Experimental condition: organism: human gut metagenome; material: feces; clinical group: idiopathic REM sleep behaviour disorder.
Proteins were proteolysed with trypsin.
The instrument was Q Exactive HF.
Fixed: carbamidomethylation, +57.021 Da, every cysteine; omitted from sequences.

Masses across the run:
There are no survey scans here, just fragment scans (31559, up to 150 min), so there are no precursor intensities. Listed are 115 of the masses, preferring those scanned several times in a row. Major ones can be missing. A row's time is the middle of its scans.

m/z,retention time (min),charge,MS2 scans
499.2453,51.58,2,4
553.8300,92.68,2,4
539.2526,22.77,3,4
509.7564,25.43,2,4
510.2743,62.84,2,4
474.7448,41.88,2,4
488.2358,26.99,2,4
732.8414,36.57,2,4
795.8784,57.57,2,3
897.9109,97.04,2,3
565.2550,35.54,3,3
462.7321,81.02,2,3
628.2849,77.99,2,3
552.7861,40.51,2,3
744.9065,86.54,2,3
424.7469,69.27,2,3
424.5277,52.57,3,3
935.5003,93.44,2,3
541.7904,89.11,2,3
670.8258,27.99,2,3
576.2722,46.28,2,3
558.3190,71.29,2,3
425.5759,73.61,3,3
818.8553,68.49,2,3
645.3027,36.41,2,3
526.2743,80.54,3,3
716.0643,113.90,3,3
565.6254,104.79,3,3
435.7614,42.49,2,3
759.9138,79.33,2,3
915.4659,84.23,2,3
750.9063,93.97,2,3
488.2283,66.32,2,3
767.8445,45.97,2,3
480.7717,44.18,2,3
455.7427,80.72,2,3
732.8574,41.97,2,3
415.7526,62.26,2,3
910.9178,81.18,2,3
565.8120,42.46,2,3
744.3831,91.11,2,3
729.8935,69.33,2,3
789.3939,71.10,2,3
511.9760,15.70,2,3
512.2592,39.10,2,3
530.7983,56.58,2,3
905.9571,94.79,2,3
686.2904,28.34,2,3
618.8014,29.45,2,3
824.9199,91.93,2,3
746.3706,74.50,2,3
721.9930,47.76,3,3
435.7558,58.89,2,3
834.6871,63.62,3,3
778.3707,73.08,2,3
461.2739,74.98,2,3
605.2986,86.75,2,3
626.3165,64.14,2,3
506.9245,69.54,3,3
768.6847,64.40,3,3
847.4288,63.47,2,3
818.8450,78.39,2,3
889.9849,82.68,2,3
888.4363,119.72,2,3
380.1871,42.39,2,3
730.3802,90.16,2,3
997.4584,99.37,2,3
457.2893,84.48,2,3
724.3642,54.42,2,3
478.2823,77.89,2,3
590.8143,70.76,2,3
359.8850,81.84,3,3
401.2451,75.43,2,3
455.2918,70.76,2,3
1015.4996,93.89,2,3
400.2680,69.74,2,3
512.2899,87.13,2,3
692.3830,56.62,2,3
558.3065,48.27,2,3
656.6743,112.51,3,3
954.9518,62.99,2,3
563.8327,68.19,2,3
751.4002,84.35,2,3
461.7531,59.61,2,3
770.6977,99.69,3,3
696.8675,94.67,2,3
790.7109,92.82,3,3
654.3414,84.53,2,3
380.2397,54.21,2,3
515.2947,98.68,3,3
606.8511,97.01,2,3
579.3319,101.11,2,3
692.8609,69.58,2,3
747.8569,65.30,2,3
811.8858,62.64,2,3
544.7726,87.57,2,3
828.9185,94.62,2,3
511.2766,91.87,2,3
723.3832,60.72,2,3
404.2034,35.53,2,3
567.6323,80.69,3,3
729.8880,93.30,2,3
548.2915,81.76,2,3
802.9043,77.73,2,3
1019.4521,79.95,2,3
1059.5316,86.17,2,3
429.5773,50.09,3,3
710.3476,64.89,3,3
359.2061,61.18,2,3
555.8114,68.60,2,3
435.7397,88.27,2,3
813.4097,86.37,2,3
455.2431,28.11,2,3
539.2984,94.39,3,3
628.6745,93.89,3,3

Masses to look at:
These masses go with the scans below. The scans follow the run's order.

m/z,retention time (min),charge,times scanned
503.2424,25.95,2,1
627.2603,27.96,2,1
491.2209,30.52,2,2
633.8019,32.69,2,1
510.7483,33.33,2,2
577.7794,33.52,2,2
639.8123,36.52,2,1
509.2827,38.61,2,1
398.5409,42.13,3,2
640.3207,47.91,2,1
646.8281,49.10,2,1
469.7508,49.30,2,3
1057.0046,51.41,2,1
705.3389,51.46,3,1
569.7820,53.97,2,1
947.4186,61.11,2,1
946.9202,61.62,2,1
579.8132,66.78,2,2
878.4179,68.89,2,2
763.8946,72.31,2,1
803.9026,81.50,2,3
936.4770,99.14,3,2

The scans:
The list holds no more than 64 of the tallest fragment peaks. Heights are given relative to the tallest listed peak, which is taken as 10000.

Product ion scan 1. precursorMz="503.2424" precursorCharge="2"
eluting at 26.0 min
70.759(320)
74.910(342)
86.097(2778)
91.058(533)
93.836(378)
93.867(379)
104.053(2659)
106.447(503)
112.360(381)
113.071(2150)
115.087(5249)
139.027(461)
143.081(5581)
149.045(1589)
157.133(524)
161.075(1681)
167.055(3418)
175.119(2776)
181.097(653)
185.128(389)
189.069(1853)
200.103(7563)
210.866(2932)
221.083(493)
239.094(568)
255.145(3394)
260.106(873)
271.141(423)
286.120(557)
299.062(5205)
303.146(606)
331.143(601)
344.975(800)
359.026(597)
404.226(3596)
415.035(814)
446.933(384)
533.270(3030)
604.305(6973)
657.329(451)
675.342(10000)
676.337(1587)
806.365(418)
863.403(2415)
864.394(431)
Candidate: AAGMAAESAAR, 0.99
Peak assignments: 104.053: imm(M), 115.087: a2, 143.081: b2, 161.075: int(GM-CO), 175.119: y1, 189.069: int(GM), 200.103: b3, 260.106: int(AGM), 303.146: a4, 331.143: b4, 404.226: y4, 533.270: y5, 604.305: y6, 657.329: y7-H2O, 675.342: y7, 863.403: y9

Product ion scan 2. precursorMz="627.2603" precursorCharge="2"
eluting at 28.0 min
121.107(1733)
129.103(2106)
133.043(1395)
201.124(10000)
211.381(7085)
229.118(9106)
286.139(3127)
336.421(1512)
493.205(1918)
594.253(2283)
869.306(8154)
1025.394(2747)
Candidate: VEGVCDTCGEK, 0.99
Peak assignments: 129.103: y1-H2O, 133.043: imm(C(cam)), 201.124: a2, 229.118: b2, 286.139: b3, 493.205: y4, 594.253: y5, 869.306: y7, 1025.394: y9

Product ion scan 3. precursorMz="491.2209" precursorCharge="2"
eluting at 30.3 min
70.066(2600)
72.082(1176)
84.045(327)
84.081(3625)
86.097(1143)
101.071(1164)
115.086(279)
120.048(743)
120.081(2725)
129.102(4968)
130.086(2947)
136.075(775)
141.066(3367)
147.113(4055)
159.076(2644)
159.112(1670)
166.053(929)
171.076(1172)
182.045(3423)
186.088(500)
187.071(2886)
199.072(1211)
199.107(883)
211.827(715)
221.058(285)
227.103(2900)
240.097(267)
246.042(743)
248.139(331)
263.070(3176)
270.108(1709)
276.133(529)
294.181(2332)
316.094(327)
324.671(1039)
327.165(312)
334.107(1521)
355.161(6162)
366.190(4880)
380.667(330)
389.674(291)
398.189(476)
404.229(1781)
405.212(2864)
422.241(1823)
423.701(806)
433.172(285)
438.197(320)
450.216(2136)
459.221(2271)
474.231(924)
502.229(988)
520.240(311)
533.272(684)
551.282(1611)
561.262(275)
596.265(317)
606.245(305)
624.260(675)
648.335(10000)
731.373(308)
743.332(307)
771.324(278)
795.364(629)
Candidate: ADM(ox)PEQFK, 0.99
Peak assignments: 70.066: imm(P), 84.045: imm(E-H2O), 84.081: imm(K-NH3), 101.071: imm(Q), 120.081: imm(F), 129.102: y1-H2O, 130.086: y1-NH3, 147.113: y1, 159.076: a2, 187.071: b2, 199.107: int(PE-CO), 227.103: int(PE), 248.139: int(QF-CO), 263.070: int(DM(ox)), 270.108: b3-CH4SO, 276.133: int(QF), 294.181: y2, 316.094: b3-H2O, 324.671: y5(2+), 334.107: b3, 355.161: int(PEQ), 366.190: y6-CH4SO(2+), 389.674: y6-NH3(2+), 398.189: y6(2+), 404.229: y3-H2O, 405.212: y3-NH3, 422.241: y3, 459.221: prec-CH4SO(2+), 502.229: int(PEQF), 533.272: y4-H2O, 551.282: y4, 624.260: b6-CH4SO, 648.335: y5, 731.373: y6-CH4SO, 795.364: y6

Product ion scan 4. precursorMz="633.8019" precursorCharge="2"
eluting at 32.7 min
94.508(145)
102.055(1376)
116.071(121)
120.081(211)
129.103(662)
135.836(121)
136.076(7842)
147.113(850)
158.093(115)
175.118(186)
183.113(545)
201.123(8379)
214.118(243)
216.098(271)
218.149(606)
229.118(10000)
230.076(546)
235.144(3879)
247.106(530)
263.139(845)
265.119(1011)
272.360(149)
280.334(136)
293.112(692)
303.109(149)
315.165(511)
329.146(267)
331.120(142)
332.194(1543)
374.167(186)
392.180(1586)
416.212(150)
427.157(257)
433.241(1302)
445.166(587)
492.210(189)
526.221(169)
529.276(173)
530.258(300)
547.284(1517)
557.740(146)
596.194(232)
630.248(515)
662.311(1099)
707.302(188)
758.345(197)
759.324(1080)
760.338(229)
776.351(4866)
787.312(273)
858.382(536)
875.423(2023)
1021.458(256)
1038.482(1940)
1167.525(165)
Candidate: VEYVNDNTNAK, 0.99
Peak assignments: 102.055: imm(E), 129.103: y1-H2O, 136.076: imm(Y), 147.113: y1, 201.123: a2, 214.118: int(VN), 216.098: int(NT), 218.149: y2, 229.118: b2, 230.076: int(ND), 235.144: int(YV-CO), 263.139: int(YV), 265.119: int(EY-CO), 293.112: int(EY), 315.165: y3-NH3, 329.146: int(VND), 332.194: y3, 374.167: b3-H2O, 392.180: b3, 416.212: y4-NH3, 433.241: y4, 445.166: int(NDNT), 492.210: int(YVND), 529.276: y5-H2O, 530.258: y5-NH3, 547.284: y5, 662.311: y6, 758.345: y7-H2O, 759.324: y7-NH3, 776.351: y7, 875.423: y8, 1021.458: y9-NH3, 1038.482: y9, 1167.525: y10

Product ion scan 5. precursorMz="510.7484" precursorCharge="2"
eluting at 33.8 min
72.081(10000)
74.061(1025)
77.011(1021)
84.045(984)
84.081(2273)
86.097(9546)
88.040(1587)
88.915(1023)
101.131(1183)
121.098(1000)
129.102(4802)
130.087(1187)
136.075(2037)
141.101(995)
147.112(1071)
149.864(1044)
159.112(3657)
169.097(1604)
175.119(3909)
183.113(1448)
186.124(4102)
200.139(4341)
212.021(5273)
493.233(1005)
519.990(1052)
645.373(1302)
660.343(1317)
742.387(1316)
Candidate: unknown

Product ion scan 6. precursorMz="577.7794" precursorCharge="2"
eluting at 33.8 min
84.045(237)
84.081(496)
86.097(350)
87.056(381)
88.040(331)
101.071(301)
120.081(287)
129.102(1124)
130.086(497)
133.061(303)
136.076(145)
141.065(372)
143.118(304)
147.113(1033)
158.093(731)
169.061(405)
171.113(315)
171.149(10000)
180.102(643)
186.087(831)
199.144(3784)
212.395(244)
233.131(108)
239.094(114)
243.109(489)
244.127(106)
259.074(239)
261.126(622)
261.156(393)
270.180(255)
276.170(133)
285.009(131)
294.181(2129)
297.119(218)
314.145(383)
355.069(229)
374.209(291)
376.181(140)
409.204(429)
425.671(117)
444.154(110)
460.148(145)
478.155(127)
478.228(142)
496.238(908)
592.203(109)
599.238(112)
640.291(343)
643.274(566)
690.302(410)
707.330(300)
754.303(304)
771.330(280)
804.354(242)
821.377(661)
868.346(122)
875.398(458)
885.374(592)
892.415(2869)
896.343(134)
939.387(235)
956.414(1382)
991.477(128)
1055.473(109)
Candidate: VVANQM(ox)SDFK, 0.99
Peak assignments: 84.045: imm(Q-NH3), 84.081: imm(K-NH3), 87.056: imm(N), 88.040: imm(D), 101.071: imm(Q), 120.081: imm(F), 129.102: y1-H2O, 130.086: y1-NH3, 143.118: int(VA-CO), 147.113: y1, 158.093: int(AN-CO), 171.113: int(VA), 171.149: a2, 186.087: int(AN), 199.144: b2, 243.109: int(NQ), 270.180: b3, 276.170: y2-H2O, 294.181: y2, 314.145: int(ANQ), 409.204: y3, 478.155: int(QM(ox)SD), 478.228: y4-H2O, 496.238: y4, 643.274: y5, 707.330: y6-CH4SO, 754.303: y6-NH3, 771.330: y6, 821.377: y7-CH4SO, 868.346: y7-NH3, 885.374: y7, 892.415: y8-CH4SO, 939.387: y8-NH3, 956.414: y8, 991.477: y9-CH4SO, 1055.473: y9

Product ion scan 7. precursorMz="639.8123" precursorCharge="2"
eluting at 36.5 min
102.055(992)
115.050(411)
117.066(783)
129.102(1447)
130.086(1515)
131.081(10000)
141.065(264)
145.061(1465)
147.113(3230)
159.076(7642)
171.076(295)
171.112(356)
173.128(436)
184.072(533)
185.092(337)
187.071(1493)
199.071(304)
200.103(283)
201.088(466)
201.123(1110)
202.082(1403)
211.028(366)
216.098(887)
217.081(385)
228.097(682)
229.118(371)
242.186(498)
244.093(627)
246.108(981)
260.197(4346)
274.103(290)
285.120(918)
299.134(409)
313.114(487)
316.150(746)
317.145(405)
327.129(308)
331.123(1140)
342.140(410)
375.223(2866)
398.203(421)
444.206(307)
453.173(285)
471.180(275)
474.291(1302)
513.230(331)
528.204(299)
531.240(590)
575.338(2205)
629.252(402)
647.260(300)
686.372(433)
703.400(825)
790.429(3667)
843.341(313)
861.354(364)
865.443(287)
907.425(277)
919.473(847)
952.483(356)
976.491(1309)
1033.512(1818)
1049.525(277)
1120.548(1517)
Candidate: SASGGESQTVDIK, 0.99
Peak assignments: 102.055: imm(E), 115.050: int(GG), 117.066: int(SG-CO), 129.102: y1-H2O, 130.086: y1-NH3, 131.081: a2, 141.065: b2-H2O, 145.061: int(SG), 147.113: y1, 159.076: b2, 173.128: int(TV-CO), 184.072: int(SGG-H2O), 187.071: int(GE), 199.071: int(ES-H2O), 201.123: int(TV), 202.082: int(SGG), 216.098: int(SQ), 217.081: int(ES), 228.097: b3-H2O, 229.118: int(DI), 242.186: y2-H2O, 244.093: int(GGE), 246.108: b3, 260.197: y2, 274.103: int(GES), 285.120: b4-H2O, 299.134: int(SQT-H2O), 316.150: int(TVD), 317.145: int(SQT), 331.123: int(SGGE), 342.140: b5-H2O, 375.223: y3, 444.206: int(QTVD), 471.180: b6-H2O, 474.291: y4, 575.338: y5, 686.372: y6-NH3, 703.400: y6, 790.429: y7, 919.473: y8, 976.491: y9, 1033.512: y10, 1120.548: y11

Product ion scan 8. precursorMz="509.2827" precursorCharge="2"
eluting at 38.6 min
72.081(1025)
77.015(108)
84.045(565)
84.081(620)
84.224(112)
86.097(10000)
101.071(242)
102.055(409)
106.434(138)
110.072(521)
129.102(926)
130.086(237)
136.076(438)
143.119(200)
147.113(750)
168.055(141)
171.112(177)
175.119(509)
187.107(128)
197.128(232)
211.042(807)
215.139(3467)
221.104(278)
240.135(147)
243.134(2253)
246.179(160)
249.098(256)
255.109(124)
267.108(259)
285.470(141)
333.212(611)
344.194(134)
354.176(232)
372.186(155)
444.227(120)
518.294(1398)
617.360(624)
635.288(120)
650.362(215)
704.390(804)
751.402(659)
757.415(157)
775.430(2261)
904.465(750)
Candidate: no reliable match

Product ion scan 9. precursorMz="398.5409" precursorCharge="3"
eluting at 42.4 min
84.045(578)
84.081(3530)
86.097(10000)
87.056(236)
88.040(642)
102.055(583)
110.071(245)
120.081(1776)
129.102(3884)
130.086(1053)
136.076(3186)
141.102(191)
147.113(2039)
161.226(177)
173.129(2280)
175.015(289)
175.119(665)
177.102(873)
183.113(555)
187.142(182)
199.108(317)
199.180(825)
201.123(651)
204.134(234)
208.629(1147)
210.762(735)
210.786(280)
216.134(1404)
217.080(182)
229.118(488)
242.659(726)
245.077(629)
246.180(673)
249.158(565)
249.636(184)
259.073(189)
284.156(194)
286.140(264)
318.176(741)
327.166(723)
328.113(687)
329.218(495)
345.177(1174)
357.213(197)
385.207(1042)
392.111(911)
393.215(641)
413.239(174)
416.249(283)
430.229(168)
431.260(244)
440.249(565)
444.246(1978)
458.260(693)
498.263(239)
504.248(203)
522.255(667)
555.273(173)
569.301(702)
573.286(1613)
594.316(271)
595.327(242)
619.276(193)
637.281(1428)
Candidate: SKEVLDEM(ox)VK, 0.99
Peak assignments: 84.045: imm(E-H2O), 84.081: imm(K-NH3), 86.097: imm(L/I), 88.040: imm(D), 102.055: imm(E), 129.102: y1-H2O, 130.086: y1-NH3, 147.113: y1, 199.108: b2-NH3, 216.134: b2, 246.180: y2, 327.166: b3-H2O, 329.218: y3-CH4SO, 345.177: b3, 357.213: int(KEV), 392.111: int(DEM(ox)), 393.215: y3, 416.249: a4, 444.246: b4, 458.260: y4-CH4SO, 504.248: y4-H2O, 522.255: y4, 573.286: y5-CH4SO, 619.276: y5-H2O, 637.281: y5

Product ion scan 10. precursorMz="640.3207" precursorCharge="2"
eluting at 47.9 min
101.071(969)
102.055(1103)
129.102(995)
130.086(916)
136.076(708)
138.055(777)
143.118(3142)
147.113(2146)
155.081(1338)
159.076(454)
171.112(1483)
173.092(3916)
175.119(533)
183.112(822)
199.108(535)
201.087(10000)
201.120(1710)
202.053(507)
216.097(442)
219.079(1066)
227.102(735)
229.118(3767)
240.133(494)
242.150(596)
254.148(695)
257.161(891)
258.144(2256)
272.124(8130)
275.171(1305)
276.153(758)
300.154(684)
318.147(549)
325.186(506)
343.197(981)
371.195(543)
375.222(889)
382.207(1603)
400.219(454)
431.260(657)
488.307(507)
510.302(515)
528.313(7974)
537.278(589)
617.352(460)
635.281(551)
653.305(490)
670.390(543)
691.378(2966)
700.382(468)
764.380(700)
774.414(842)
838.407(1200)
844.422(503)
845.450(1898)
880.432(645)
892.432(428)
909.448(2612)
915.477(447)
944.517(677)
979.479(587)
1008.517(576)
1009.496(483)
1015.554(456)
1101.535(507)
Candidate: AEAVAM(ox)YPGVQK, 0.99
Peak assignments: 101.071: imm(Q), 102.055: imm(E), 129.102: y1-H2O, 130.086: y1-NH3, 136.076: imm(Y), 143.118: int(AV-CO), 147.113: y1, 155.081: int(PG), 171.112: int(AV), 173.092: a2, 201.087: b2, 219.079: int(AM(ox)), 242.150: int(AVA), 254.148: int(PGV), 257.161: y2-H2O, 258.144: y2-NH3, 272.124: b3, 275.171: y2, 300.154: int(EAV), 318.147: int(VAM(ox)), 343.197: a4, 371.195: b4, 382.207: int(PGVQ), 431.260: y4, 528.313: y5, 691.378: y6, 774.414: y7-CH4SO, 838.407: y7, 845.450: y8-CH4SO, 909.448: y8, 944.517: y9-CH4SO, 1008.517: y9, 1015.554: y10-CH4SO

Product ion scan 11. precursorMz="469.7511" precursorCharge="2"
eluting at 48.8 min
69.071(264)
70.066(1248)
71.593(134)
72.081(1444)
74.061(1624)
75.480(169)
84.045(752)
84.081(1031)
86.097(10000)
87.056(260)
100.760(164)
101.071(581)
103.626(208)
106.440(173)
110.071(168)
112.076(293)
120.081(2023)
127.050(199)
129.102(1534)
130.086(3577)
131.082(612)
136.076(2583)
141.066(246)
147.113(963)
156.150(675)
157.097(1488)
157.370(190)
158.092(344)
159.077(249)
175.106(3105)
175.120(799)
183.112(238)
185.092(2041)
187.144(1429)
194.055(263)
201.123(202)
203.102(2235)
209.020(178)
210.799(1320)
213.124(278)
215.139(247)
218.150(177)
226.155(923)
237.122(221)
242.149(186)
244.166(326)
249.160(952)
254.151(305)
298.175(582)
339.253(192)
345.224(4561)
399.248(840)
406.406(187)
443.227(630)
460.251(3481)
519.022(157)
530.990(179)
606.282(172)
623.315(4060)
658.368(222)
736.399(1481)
Candidate: TTIYN(deam)GLR, 0.99
Peak assignments: 74.061: a1, 86.097: imm(L/I), 136.076: imm(Y), 158.092: y1-NH3, 175.106: a2, 175.120: y1, 185.092: b2-H2O, 187.144: int(TI-CO), 203.102: b2, 215.139: int(TI), 298.175: b3-H2O, 345.224: y3, 443.227: y4-NH3, 460.251: y4, 606.282: y5-NH3, 623.315: y5, 736.399: y6

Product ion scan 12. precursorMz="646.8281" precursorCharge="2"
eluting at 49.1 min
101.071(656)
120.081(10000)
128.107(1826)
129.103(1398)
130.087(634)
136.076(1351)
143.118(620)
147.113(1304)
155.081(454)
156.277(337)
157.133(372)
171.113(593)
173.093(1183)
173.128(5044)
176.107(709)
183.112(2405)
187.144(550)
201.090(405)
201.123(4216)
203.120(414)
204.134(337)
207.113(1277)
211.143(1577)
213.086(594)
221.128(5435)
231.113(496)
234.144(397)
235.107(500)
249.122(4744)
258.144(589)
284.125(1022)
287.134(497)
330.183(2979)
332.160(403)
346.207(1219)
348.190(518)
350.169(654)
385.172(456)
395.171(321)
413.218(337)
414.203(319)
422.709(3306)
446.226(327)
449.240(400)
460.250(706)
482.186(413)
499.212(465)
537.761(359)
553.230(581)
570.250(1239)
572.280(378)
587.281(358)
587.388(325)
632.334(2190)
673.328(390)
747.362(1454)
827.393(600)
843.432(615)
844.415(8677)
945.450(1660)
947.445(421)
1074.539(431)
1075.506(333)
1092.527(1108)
Candidate: VTFTPDATNAQK, 0.99
Peak assignments: 101.071: imm(Q), 120.081: imm(F), 129.103: y1-H2O, 130.087: y1-NH3, 147.113: y1, 155.081: int(AT-H2O), 173.093: int(AT), 173.128: a2, 183.112: b2-H2O, 201.123: b2, 213.086: int(PD), 221.128: int(TF-CO), 231.113: int(TF-H2O), 249.122: int(TF), 258.144: y2-NH3, 284.125: int(PDA), 287.134: int(ATN), 330.183: b3-H2O, 332.160: int(TFT-H2O), 346.207: y3, 348.190: b3, 350.169: int(TFT), 385.172: int(TPDA), 414.203: y8-NH3(2+), 422.709: y8(2+), 449.240: b4, 460.250: y4, 499.212: int(PDATN), 537.761: y10-H2O(2+), 570.250: int(PDATNA), 632.334: y6, 747.362: y7, 827.393: y8-NH3, 844.415: y8, 945.450: y9, 947.445: b9, 1075.506: y10-NH3, 1092.527: y10

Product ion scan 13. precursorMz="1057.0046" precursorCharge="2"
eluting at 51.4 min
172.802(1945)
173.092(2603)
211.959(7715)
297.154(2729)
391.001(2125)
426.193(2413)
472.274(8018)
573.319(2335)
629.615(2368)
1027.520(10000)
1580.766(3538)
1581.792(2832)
Candidate: TAETEPAQEQPVEETPVEK isolated at M+1, 0.90
Peak assignments: 173.092: b2, 297.154: int(PAQ), 426.193: int(EPAQ), 472.274: y4, 573.319: y5, 1027.520: y9, 1580.766: y14

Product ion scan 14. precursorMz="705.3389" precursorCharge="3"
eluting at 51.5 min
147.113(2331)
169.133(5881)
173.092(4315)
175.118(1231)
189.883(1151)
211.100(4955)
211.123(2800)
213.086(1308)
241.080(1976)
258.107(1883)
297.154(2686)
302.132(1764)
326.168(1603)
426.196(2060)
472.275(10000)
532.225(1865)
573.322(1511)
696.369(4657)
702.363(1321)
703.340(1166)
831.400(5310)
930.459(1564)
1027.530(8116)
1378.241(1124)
Candidate: TAETEPAQEQPVEETPVEK isolated at M+2, 0.99
Peak assignments: 147.113: y1, 173.092: b2, 258.107: int(QE), 297.154: int(PAQ), 302.132: b3, 326.168: int(PVE), 426.196: int(EPAQ), 472.275: y4, 532.225: b5, 573.322: y5, 702.363: y6, 831.400: y7, 930.459: y8, 1027.530: y9

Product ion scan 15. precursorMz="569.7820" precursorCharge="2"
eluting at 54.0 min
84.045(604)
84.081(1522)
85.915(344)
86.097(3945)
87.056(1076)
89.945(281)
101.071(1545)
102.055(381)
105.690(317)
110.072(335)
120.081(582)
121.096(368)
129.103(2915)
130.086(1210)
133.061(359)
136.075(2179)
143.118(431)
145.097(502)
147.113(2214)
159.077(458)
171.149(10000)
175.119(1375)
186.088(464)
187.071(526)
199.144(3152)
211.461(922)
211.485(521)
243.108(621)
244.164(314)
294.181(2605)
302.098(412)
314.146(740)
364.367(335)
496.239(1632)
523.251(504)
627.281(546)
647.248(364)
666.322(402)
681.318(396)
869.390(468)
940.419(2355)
Relative to scan 6, this peptide measures about 15.99 Da lighter. The peaks in common include scan 6's b2, y1, y2 and y4. Shifted by that mass: scan 6's y5 to 627.281, y7 to 869.390, y8 to 940.419.
Candidate: VVANQMSDFK, 0.99
Peak assignments: 84.045: imm(Q-NH3), 84.081: imm(K-NH3), 87.056: imm(N), 101.071: imm(Q), 120.081: imm(F), 129.103: y1-H2O, 130.086: y1-NH3, 147.113: y1, 171.149: a2, 186.088: int(AN), 199.144: b2, 243.108: int(NQ), 294.181: y2, 314.146: y5(2+), 496.239: y4, 627.281: y5, 869.390: y7, 940.419: y8

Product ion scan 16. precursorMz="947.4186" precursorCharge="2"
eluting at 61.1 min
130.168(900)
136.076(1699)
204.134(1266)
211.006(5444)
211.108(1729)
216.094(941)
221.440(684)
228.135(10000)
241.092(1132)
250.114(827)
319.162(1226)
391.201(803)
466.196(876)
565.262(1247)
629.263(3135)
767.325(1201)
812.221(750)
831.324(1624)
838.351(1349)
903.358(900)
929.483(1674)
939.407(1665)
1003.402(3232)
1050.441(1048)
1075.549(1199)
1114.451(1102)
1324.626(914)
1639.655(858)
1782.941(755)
Candidate: VQYNGSLQTASDYM(ox)DGK isolated at M+1, 0.80; else VQYN(deam)GSLQTASDYM(ox)DGK, 0.15
A deamidated peptide is hard to tell from a heavier isotope of the unmodified one.
Peak assignments (first sequence): 136.076: imm(Y), 204.134: y2, 211.108: b2-NH3, 228.135: b2, 319.162: y3, 391.201: b3, 466.196: y4, 565.262: y5-CH4SO, 629.263: y5, 767.325: y7-CH4SO, 831.324: y7, 939.407: y9-CH4SO, 1003.402: y9, 1114.451: y10-NH3

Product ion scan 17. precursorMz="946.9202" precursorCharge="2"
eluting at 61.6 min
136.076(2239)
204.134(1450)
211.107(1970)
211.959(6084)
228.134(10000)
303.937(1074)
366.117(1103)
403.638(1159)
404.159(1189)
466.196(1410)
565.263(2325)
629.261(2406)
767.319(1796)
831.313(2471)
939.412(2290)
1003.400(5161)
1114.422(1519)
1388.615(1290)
Candidate: VQYNGSLQTASDYM(ox)DGK, 0.90
Peak assignments: 136.076: imm(Y), 204.134: y2, 211.107: b2-NH3, 228.134: b2, 466.196: y4, 565.263: y5-CH4SO, 629.261: y5, 767.319: y7-CH4SO, 831.313: y7, 1003.400: y9, 1114.422: y10-NH3, 1388.615: y13

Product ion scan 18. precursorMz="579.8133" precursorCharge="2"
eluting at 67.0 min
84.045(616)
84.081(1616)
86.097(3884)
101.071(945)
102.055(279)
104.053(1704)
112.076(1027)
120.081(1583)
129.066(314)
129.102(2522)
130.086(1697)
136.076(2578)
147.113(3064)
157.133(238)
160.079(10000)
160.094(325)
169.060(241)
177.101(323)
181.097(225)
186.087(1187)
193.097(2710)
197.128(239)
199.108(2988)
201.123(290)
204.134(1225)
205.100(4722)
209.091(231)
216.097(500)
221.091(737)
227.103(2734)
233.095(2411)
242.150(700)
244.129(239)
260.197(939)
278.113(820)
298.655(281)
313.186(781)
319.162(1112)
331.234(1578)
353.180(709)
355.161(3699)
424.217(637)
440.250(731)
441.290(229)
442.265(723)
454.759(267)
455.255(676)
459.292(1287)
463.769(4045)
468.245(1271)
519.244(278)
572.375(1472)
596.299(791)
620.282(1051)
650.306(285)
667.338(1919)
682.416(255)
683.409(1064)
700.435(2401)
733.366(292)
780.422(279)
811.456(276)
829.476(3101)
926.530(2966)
Candidate: MTPEQIQALK, 0.99
Peak assignments: 84.045: imm(E-H2O), 84.081: imm(K-NH3), 86.097: imm(L/I), 101.071: imm(Q), 102.055: imm(E), 104.053: imm(M), 129.102: y1-H2O, 130.086: y1-NH3, 147.113: y1, 181.097: int(TP-H2O), 199.108: int(TP), 205.100: a2, 209.091: int(PE-H2O), 227.103: int(PE), 233.095: b2, 242.150: int(QI), 260.197: y2, 313.186: int(IQA), 331.234: y3, 355.161: int(PEQ), 442.265: y4-NH3, 454.759: y8-H2O(2+), 455.255: y8-NH3(2+), 459.292: y4, 463.769: y8(2+), 468.245: int(PEQI), 572.375: y5, 596.299: int(PEQIQ), 667.338: int(PEQIQA), 683.409: y6-NH3, 700.435: y6, 829.476: y7, 926.530: y8

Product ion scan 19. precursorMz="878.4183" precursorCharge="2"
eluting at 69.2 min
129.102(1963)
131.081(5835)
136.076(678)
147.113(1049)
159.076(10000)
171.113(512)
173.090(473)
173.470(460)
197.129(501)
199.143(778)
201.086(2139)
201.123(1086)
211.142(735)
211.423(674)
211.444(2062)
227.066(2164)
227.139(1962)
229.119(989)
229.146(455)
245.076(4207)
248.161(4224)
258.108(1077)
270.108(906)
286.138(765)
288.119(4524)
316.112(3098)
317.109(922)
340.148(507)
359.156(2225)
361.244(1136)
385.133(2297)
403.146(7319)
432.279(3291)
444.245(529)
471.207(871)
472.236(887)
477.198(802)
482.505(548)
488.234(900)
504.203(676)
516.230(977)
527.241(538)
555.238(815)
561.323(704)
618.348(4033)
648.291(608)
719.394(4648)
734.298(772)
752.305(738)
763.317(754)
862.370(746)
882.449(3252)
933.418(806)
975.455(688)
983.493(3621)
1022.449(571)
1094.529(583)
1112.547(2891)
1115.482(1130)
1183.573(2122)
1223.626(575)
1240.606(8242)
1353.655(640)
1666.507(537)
Candidate: SAEDLGAETYTGEAITK, 0.99
Peak assignments: 129.102: y1-H2O, 131.081: a2, 136.076: imm(Y), 147.113: y1, 159.076: b2, 171.113: int(LG), 173.090: int(AE-CO), 201.086: int(AE), 201.123: int(DL-CO), 227.066: int(ED-H2O), 229.119: int(DL), 245.076: int(ED), 248.161: y2, 258.108: int(GAE), 270.108: b3-H2O, 286.138: int(DLG), 288.119: b3, 316.112: int(AED), 359.156: int(GAET), 361.244: y3, 385.133: b4-H2O, 403.146: b4, 432.279: y4, 488.234: a5, 516.230: b5, 555.238: b6-H2O, 561.323: y5, 618.348: y6, 719.394: y7, 882.449: y8, 1094.529: y10-H2O, 1112.547: y10, 1183.573: y11, 1240.606: y12

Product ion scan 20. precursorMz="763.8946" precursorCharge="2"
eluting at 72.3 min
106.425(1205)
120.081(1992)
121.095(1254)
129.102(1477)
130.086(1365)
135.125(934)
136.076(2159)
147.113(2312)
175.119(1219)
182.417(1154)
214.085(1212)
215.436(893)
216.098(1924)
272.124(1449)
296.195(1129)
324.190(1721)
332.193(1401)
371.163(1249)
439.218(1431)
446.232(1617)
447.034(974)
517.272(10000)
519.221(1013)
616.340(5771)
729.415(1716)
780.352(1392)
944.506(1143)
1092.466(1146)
Candidate: (pyro)-QLVDGSNTLVANNAK, 0.99
Peak assignments: 129.102: y1-H2O, 130.086: y1-NH3, 147.113: y1, 216.098: int(NT), 272.124: int(VDG), 296.195: a3, 324.190: b3, 332.193: y3, 439.218: b4, 446.232: y4, 517.272: y5, 616.340: y6, 729.415: y7, 780.352: b8-H2O, 944.506: y9

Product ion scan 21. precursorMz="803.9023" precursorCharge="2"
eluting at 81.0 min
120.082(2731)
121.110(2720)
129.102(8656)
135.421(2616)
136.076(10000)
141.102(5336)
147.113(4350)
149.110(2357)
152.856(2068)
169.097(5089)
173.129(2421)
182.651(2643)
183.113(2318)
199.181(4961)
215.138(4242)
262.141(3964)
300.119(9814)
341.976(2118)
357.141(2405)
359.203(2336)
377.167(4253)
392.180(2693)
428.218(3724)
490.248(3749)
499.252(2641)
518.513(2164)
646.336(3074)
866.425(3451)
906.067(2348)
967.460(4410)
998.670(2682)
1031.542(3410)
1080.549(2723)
Candidate: APSDGVITGYGVIDDK, 0.99
Peak assignments: 129.102: y1-H2O, 136.076: imm(Y), 141.102: a2, 147.113: y1, 169.097: b2, 215.138: int(IT), 262.141: y2, 300.119: int(PSD), 357.141: int(PSDG), 377.167: y3, 490.248: y4, 646.336: y6, 866.425: y8, 967.460: y9, 1080.549: y10

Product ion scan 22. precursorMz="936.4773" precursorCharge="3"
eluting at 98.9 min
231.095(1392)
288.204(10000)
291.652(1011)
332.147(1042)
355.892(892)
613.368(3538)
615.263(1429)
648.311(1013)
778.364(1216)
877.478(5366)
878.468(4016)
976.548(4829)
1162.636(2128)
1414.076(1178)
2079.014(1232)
Candidate: TETAETIKNPASESGQSVVYTPIDIR isolated at M+1, 0.90
Peak assignments: 231.095: b2, 288.204: y2, 332.147: b3, 613.368: y5, 615.263: b6-H2O, 877.478: y7, 976.548: y8, 1162.636: y10

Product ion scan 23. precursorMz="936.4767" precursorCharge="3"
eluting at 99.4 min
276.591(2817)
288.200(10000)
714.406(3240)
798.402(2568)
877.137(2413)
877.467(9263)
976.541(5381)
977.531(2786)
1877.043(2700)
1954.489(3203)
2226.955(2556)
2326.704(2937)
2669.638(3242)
Candidate: TETAETIKNPASESGQSVVYTPIDIR isolated at M+1, 0.60; else something unlisted, 0.40
Peak assignments: 288.200: y2, 714.406: y6, 877.467: y7, 976.541: y8

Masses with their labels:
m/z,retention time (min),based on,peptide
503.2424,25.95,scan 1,AAGMAAESAAR
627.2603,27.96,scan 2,VEGVCDTCGEK
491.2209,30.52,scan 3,ADM(ox)PEQFK
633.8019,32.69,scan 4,VEYVNDNTNAK
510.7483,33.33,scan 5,unassigned
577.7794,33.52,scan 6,VVANQM(ox)SDFK
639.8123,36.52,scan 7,SASGGESQTVDIK
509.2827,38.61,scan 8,unassigned
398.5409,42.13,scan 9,SKEVLDEM(ox)VK
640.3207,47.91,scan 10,AEAVAM(ox)YPGVQK
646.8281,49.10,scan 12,VTFTPDATNAQK
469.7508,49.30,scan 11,TTIYN(deam)GLR
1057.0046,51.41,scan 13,TAETEPAQEQPVEETPVEK isolated at M+1
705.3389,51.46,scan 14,TAETEPAQEQPVEETPVEK isolated at M+2
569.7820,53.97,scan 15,VVANQMSDFK
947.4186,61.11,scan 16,VQYNGSLQTASDYM(ox)DGK isolated at M+1 (uncertain)
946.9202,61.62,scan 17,VQYNGSLQTASDYM(ox)DGK
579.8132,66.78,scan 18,MTPEQIQALK
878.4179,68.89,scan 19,SAEDLGAETYTGEAITK
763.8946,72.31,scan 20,(pyro)-QLVDGSNTLVANNAK
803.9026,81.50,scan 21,APSDGVITGYGVIDDK
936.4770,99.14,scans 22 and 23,TETAETIKNPASESGQSVVYTPIDIR isolated at M+1